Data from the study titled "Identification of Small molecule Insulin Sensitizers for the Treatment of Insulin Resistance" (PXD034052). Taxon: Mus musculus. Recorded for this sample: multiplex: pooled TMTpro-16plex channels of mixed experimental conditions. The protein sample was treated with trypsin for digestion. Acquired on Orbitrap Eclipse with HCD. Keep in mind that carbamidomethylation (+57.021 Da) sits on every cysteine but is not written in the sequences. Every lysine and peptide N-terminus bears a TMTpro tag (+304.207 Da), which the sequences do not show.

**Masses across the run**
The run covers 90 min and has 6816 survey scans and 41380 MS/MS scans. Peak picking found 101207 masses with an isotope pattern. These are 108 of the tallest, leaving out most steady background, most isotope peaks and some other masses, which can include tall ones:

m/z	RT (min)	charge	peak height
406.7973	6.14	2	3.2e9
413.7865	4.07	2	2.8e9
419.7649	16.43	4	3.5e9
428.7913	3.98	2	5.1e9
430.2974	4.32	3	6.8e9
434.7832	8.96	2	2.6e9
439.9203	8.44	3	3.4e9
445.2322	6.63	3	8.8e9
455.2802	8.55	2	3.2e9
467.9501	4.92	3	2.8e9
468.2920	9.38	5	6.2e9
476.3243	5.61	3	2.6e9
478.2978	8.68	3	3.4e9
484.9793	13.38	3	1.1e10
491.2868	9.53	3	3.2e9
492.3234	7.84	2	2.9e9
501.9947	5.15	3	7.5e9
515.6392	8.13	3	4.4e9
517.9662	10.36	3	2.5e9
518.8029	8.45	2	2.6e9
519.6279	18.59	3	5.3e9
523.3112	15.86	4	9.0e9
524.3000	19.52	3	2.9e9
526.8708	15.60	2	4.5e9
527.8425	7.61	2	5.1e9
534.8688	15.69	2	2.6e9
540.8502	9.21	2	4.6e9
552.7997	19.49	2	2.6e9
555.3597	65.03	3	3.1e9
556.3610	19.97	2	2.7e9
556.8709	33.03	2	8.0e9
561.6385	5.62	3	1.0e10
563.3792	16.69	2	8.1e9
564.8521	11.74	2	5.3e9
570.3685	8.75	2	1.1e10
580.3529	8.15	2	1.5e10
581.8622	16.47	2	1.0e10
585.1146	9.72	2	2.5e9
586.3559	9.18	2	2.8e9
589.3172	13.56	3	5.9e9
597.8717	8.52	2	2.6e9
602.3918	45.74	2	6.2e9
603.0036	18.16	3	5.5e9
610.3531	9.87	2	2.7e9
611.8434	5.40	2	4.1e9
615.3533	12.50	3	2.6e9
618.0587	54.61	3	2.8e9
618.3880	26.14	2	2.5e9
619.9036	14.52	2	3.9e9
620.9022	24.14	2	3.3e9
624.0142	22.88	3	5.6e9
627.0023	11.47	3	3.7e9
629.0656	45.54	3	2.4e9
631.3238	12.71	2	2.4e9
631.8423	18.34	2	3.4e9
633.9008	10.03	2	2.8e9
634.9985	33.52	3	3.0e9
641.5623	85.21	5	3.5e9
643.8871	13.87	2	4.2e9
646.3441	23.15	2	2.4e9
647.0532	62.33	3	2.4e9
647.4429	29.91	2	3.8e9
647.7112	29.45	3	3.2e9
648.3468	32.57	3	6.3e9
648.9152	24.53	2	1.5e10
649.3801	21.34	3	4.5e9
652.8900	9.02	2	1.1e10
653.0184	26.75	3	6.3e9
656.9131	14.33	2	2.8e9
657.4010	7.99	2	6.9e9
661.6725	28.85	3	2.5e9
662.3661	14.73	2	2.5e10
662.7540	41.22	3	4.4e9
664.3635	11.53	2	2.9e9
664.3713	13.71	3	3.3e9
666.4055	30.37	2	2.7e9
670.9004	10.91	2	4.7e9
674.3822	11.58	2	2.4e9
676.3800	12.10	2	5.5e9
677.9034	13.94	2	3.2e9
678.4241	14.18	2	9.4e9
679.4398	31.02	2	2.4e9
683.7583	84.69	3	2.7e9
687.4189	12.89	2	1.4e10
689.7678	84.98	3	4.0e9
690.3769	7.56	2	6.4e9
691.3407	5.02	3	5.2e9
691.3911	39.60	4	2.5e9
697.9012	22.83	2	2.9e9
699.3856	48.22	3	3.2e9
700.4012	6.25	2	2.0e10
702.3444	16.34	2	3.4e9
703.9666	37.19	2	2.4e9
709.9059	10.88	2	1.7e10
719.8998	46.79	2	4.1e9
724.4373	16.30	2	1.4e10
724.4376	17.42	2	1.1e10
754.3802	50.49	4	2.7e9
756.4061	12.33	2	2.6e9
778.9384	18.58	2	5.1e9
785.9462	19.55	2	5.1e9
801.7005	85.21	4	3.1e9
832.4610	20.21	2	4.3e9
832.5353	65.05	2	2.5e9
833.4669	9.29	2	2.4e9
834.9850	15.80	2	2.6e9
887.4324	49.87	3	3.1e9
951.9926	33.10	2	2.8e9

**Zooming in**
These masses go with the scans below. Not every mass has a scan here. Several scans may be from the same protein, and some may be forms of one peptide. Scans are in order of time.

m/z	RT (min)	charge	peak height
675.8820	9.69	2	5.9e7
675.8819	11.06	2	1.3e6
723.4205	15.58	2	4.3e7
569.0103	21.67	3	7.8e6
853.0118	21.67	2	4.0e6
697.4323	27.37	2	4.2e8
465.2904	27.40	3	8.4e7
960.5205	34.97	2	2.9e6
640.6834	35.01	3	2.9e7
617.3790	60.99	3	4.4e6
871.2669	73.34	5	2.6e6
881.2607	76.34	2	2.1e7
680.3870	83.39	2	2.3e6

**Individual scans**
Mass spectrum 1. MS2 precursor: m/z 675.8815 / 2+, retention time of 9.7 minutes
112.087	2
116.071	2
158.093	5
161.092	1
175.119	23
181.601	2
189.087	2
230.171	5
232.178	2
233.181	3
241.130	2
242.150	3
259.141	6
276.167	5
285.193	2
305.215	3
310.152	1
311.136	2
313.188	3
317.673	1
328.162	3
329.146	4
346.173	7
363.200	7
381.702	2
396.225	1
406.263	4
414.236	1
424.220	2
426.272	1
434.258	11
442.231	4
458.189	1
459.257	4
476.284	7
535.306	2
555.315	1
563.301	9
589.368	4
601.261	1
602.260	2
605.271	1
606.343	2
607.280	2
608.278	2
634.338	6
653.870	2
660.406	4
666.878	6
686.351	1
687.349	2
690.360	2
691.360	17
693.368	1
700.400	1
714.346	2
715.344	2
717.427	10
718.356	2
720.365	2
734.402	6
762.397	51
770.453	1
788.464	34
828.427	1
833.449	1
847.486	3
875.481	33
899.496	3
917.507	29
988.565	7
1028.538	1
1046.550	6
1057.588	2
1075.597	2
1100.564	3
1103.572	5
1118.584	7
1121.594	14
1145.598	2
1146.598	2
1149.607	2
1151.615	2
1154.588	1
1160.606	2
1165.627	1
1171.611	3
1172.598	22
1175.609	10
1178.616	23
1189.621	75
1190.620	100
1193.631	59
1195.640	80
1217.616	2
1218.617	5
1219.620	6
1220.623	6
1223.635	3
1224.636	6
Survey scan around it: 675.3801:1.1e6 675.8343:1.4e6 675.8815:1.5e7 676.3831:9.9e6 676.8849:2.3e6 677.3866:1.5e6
Leading candidate: EEAGAIISTR [high, 99%]
Protein: Cytosolic acyl coenzyme A thioester hydrolase (Acot7, Q91V12)
Ion assignments: 112.087: imm R-NH3; 158.093: y1-NH3; 175.119: y1; 242.150: int. GAI; 259.141: y2-NH3; 276.167: y2; 305.215: cleaved tag; 313.188: int. AGAI; 329.146: int. EAGA; 346.173: y3-NH3; 363.200: y3; 406.263: a1; 434.258: b1; 459.257: y9++; 476.284: y4; 535.306: a2; 563.301: b2; 589.368: y5; 606.343: a3; 634.338: b3; 660.406: y6; 666.878: prec-H2O++; 691.360: b4; 700.400: y7-NH3; 717.427: y7; 734.402: a5; 762.397: b5; 770.453: y8-H2O; 788.464: y8; 847.486: a6; 875.481: b6; 899.496: y9-H2O; 917.507: y9; 988.565: b7; 1057.588: b8-H2O; 1075.597: b8

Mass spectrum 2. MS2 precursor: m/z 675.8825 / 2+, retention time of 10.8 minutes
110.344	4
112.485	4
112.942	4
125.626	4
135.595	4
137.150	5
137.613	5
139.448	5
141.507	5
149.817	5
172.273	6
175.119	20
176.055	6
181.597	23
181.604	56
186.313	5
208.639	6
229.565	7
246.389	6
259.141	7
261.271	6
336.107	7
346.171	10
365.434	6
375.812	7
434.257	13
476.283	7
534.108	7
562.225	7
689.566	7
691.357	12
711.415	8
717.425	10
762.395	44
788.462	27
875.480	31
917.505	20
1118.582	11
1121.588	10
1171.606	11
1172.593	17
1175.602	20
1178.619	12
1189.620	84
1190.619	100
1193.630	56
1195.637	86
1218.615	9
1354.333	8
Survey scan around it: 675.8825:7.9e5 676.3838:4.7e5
The same precursor as scan 1. Recurring here: scan 1's b4, b5, b6, y1, y4, y7, y8 and y9.
Leading candidate: EEAGAIISTR [high, 99%]
Protein: Cytosolic acyl coenzyme A thioester hydrolase (Acot7, Q91V12)
Ion assignments: 175.119: y1; 259.141: y2-NH3; 346.171: y3-NH3; 434.257: b1; 476.283: y4; 691.357: b4; 717.425: y7; 762.395: b5; 788.462: y8; 875.480: b6; 917.505: y9

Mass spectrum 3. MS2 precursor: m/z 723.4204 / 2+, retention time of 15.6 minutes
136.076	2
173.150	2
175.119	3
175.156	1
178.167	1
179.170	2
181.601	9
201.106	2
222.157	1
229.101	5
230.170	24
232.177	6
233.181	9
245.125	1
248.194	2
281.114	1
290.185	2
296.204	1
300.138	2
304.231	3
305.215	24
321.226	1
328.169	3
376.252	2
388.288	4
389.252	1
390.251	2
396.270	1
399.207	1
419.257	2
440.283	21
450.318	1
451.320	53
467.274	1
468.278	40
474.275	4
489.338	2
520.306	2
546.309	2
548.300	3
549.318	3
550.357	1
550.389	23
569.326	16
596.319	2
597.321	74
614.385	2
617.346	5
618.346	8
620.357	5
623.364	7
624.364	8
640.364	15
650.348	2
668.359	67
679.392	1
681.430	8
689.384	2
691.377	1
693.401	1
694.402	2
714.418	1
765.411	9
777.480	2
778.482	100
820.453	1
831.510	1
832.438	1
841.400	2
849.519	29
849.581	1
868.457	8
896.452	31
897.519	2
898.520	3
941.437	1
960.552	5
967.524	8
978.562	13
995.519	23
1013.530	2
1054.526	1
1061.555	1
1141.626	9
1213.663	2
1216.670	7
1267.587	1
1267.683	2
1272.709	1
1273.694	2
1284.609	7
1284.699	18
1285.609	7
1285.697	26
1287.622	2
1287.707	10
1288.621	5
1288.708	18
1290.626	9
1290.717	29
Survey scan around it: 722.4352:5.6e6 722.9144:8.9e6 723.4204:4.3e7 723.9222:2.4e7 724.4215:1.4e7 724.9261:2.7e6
Leading candidate: YEAPMVK [high, 99%]
Protein: 5'-nucleotidase domain-containing protein 1 (Nt5dc1, Q8C5P5)
Ion assignments: 136.076: imm Y; 201.106: int. PM-CO; 229.101: int. PM; 300.138: int. APM; 305.215: cleaved tag; 328.169: int. PMV; 399.207: int. APMV; 440.283: a1; 451.320: y1; 468.278: b1; 550.389: y2; 569.326: a2; 597.321: b2; 640.364: a3; 650.348: b3-H2O; 668.359: b3; 681.430: y3; 714.418: prec-H2O++; 765.411: b4; 778.482: y4; 849.519: y5; 868.457: a5; 896.452: b5; 960.552: y6-H2O; 967.524: a6; 978.562: y6; 995.519: b6

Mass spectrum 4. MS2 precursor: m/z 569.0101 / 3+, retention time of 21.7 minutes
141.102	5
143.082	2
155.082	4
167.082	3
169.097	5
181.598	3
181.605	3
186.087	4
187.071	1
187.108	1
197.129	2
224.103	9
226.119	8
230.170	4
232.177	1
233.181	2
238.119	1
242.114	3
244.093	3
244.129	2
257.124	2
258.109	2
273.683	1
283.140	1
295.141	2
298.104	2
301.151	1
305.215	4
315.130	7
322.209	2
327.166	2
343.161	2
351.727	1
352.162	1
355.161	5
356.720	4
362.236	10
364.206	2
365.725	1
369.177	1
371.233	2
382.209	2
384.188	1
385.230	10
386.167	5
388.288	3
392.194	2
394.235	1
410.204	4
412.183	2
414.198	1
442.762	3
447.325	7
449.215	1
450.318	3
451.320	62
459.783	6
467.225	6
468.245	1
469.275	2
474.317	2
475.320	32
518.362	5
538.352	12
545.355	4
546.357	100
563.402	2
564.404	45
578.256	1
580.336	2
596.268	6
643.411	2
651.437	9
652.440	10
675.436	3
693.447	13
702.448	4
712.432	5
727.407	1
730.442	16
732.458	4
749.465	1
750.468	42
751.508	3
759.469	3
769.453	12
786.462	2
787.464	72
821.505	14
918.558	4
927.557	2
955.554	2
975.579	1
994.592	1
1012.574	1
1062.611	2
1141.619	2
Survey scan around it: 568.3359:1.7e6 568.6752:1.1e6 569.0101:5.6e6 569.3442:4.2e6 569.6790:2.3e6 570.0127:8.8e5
Leading candidate: GIAPSGPAGELK [high, 99%]
Protein: Nucleobindin-2 (Nucb2, P81117)
Ion assignments: 141.102: int. AP-CO; 155.082: int. GP; 169.097: int. AP; 187.071: int. GE; 224.103: int. PSG-H2O; 226.119: int. GPA; 242.114: int. PSG; 258.109: int. AGE; 283.140: int. GPAG; 305.215: cleaved tag; 355.161: int. PAGE; 362.236: b1; 410.204: int. PSGPA; 447.325: a2; 451.320: y1; 459.783: y6++; 467.225: int. PSGPAG; 468.245: int. PAGEL; 475.320: b2; 518.362: a3; 546.357: b3; 564.404: y2; 580.336: y9++; 643.411: b4; 675.436: y3-H2O; 693.447: y3; 702.448: a5; 712.432: b5-H2O; 730.442: b5; 732.458: y4-H2O; 750.468: y4; 759.469: a6; 769.453: b6-H2O; 787.464: b6; 821.505: y5; 918.558: y6; 927.557: a8; 955.554: b8; 975.579: y7; 1012.574: b9; 1062.611: y8; 1141.619: b10

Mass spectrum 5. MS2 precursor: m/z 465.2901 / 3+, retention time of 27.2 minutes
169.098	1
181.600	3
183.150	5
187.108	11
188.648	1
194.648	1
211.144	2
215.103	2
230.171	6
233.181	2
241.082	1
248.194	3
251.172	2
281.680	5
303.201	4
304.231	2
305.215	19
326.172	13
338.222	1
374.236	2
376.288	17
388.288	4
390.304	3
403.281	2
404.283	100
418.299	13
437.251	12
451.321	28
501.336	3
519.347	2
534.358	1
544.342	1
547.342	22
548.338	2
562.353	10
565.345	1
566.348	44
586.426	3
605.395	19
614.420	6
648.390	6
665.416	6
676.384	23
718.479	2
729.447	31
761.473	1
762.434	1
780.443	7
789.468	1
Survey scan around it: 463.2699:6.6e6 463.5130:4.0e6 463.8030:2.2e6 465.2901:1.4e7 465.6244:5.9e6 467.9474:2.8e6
Leading candidate: VPIDVDK [high, 99%]
Protein: Nucleobindin-2 (Nucb2, P81117)
Ion assignments: 183.150: int. PI-CO; 187.108: int. DV-CO; 211.144: int. PI; 215.103: int. DV; 305.215: cleaved tag; 326.172: int. PID; 376.288: a1; 404.283: b1; 451.321: y1; 501.336: b2; 548.338: y2-H2O; 566.348: y2; 586.426: a3; 614.420: b3; 648.390: y3-NH3; 665.416: y3; 729.447: b4; 762.434: y4-H2O; 780.443: y4

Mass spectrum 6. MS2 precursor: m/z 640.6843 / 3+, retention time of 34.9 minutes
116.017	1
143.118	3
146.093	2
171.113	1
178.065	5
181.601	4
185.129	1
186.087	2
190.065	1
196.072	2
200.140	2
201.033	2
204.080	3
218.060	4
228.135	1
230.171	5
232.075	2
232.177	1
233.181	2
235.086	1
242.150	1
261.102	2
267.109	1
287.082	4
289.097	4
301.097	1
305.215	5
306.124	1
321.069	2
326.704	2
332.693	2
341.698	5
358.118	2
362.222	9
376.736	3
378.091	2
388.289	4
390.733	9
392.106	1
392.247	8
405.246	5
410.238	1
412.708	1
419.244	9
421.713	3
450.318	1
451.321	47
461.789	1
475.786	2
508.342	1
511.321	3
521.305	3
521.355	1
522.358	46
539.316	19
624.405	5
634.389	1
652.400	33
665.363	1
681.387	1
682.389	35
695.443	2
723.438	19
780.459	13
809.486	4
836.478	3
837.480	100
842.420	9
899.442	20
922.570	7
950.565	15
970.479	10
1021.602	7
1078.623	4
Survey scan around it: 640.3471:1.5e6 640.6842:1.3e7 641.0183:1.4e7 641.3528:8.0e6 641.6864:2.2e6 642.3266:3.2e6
Leading candidate: SFLAGGIAGCCAK [high, 99%]
Protein: Solute carrier family 25 member 16 (Slc25a16, Q8C0K5)
Ion assignments: 143.118: int. GI-CO; 171.113: int. GI; 185.129: int. LA; 186.087: int. AGG; 190.065: int. GC-CO; 204.080: int. CA-CO; 218.060: int. GC; 228.135: int. GGI; 232.075: int. CA; 242.150: int. LAG; 289.097: int. AGC; 305.215: cleaved tag; 321.069: int. CC; 341.698: y3++; 378.091: int. GCC; 392.106: int. CCA; 392.247: b1; 421.713: y4++; 451.321: y1; 511.321: a2; 521.305: b2-H2O; 522.358: y2; 539.316: b2; 624.405: a3; 634.389: b3-H2O; 652.400: b3; 665.363: y3-NH3; 682.389: y3; 695.443: a4; 723.438: b4; 780.459: b5; 809.486: a6; 837.480: b6; 842.420: y4; 899.442: y5; 922.570: a7; 950.565: b7; 970.479: y6; 1021.602: b8; 1078.623: b9

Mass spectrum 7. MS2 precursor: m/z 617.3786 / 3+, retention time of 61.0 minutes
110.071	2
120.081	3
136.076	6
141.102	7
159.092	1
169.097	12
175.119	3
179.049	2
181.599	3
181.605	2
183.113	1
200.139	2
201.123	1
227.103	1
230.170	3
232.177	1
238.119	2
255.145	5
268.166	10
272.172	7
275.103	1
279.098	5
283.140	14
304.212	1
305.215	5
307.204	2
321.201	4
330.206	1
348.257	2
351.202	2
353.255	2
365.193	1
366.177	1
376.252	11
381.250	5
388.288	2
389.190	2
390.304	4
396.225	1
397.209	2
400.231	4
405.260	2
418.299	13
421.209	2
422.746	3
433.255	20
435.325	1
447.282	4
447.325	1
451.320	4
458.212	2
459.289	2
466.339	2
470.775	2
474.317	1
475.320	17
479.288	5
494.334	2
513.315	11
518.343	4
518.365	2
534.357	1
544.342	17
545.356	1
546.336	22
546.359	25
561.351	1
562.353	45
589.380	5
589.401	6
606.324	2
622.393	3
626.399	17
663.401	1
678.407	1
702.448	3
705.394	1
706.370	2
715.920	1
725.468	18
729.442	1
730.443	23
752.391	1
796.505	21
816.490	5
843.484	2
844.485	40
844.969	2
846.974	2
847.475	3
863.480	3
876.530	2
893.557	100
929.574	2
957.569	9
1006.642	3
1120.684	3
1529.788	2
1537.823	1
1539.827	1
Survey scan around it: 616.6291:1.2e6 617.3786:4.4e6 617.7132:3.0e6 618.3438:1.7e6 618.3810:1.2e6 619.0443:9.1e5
Leading candidate: AVSPANLPAVLLQPR [high, 99%]
Protein: Host cell factor 1 (Hcfc1, Q61191)
Ion assignments: 141.102: int. PA-CO; 169.097: int. PA; 175.119: y1; 255.145: y2-NH3; 268.166: int. PAV; 272.172: y2; 283.140: int. PAN; 305.215: cleaved tag; 348.257: a1; 376.252: b1; 381.250: int. LPAV; 396.225: int. PANL; 400.231: y3; 447.282: y8++; 447.325: a2; 475.320: b2; 494.334: int. PAVLL; 513.315: y4; 534.357: a3; 544.342: b3-H2O; 562.353: b3; 622.393: int. PAVLLQ; 626.399: y5; 702.448: a5; 725.468: y6; 730.443: b5; 796.505: y7; 816.490: a6; 844.485: b6; 876.530: y8-NH3; 893.557: y8; 929.574: a7; 957.569: b7; 1006.642: y9; 1120.684: y10

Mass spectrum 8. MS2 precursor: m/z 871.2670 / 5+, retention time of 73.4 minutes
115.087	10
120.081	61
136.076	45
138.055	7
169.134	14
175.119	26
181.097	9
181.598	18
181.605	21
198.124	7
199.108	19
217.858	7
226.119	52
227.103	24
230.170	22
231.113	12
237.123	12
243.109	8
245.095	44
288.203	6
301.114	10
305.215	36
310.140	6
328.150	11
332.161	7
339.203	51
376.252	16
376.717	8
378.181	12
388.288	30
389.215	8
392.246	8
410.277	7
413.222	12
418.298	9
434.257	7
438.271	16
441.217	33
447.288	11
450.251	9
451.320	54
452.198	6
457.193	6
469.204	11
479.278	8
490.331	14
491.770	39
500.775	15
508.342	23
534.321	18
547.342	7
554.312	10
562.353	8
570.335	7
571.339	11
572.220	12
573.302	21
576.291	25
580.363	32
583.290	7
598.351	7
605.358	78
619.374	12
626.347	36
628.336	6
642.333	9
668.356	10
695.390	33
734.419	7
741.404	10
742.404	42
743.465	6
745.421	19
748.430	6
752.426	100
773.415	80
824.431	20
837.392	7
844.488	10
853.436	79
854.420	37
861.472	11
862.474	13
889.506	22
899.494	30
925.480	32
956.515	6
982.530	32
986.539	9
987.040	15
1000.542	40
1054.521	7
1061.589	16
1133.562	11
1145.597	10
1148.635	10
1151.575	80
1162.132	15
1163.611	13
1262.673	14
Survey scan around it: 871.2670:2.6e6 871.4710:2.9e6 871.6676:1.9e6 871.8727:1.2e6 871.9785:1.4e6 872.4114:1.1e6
Leading candidate: AASAFFTYVSLNQEGKPM[Oxidation]PVPQLVPETEDEK with an M+1 precursor [medium, 80%] or AASAFFTYVSLNQEGKP[Oxidation]MPVPQLVPETEDEK with an M+1 precursor [very low, 5%] or AASAFFTYVSLNQEGKPMP[Oxidation]VPQLVPETEDEK with an M+1 precursor [very low, 5%] or AASAFFTYVSLNQEGKPMPVP[Oxidation]QLVPETEDEK with an M+1 precursor [very low, 5%]
The site of the modification is ambiguous.
Protein: Cytosolic acyl coenzyme A thioester hydrolase (Acot7, Q91V12)
Ion assignments for the first candidate: 120.081: imm F; 136.076: imm Y; 305.215: cleaved tag; 310.140: int. PET-H2O; 328.150: int. PET; 339.203: int. PQL; 376.252: b1; 438.271: int. VPQL; 441.217: int. PM[Oxidation]PV; 447.288: b2; 451.320: y1; 457.193: int. PETE; 534.321: b3; 562.353: y2-H2O; 572.220: int. PETED; 576.291: y7++; 580.363: y2; 605.358: b4; 619.374: int. EGK; 695.390: y3; 734.419: b5-H2O; 752.426: b5; 824.431: y4; 899.494: b6; 925.480: y5; 982.530: b7-H2O; 1000.542: b7; 1054.521: y6; 1133.562: y7-H2O; 1145.597: b8-H2O; 1151.575: y7; 1162.132: b16++; 1163.611: b8; 1262.673: b9

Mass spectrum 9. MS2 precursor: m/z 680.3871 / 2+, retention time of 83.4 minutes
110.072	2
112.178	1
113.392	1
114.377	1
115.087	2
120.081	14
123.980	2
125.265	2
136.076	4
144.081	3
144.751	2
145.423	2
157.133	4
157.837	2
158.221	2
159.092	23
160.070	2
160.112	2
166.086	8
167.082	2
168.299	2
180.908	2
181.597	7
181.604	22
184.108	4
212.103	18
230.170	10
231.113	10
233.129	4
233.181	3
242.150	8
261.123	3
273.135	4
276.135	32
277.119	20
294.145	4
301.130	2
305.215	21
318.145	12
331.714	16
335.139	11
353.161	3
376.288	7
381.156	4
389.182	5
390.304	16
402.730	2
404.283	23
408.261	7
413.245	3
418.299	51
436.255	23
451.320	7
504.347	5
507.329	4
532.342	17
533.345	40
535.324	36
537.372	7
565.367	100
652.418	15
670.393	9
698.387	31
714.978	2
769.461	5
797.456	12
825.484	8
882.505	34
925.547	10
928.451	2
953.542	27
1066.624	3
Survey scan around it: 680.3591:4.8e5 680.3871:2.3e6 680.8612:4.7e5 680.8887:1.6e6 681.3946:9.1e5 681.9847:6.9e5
Leading candidate: IFPYGAIQF [high, 99%]
Protein: Solute carrier family 25 member 16 (Slc25a16, Q8C0K5)
Ion assignments: 120.081: imm F; 136.076: imm Y; 166.086: y1; 242.150: int. GAI; 276.135: y2-H2O; 277.119: y2-NH3; 294.145: y2; 305.215: cleaved tag; 318.145: int. PYG; 389.182: int. PYGA; 390.304: a1; 418.299: b1; 537.372: a2; 565.367: b2; 825.484: b4; 882.505: b5; 925.547: a6; 953.542: b6; 1066.624: b7

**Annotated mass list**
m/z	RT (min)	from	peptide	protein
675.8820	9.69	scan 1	EEAGAIISTR	Acot7
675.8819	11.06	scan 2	EEAGAIISTR	Acot7
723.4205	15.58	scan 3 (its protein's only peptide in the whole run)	YEAPMVK	Nt5dc1 (rests on one peptide)
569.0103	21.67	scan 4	GIAPSGPAGELK	Nucb2
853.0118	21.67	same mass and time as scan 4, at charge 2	GIAPSGPAGELK	Nucb2
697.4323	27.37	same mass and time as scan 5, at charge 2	VPIDVDK	Nucb2
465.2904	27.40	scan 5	VPIDVDK	Nucb2
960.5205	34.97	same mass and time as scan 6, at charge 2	SFLAGGIAGCCAK	Slc25a16
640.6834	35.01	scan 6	SFLAGGIAGCCAK	Slc25a16
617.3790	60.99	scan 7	AVSPANLPAVLLQPR	Hcfc1
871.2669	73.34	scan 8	AASAFFTYVSLNQEGKPM[Oxidation]PVPQLVPETEDEK with an M+1 precursor (site uncertain)	Acot7
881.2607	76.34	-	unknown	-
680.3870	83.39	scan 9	IFPYGAIQF	Slc25a16

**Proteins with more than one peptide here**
- Scans 1, 2 and 8: 2 peptides of Cytosolic acyl coenzyme A thioester hydrolase (Acot7, Q91V12). These scans cover residues 82-91 and 326-356 of its 381 residues.
- Scans 4 and 5: 2 peptides of Nucleobindin-2 (Nucb2, P81117). These scans cover residues 25-31 and 404-415 of its 420 residues.
- Scans 6 and 9: 2 peptides of Solute carrier family 25 member 16 (Slc25a16, Q8C0K5). These scans cover residues 39-51 and 103-111 of its 332 residues.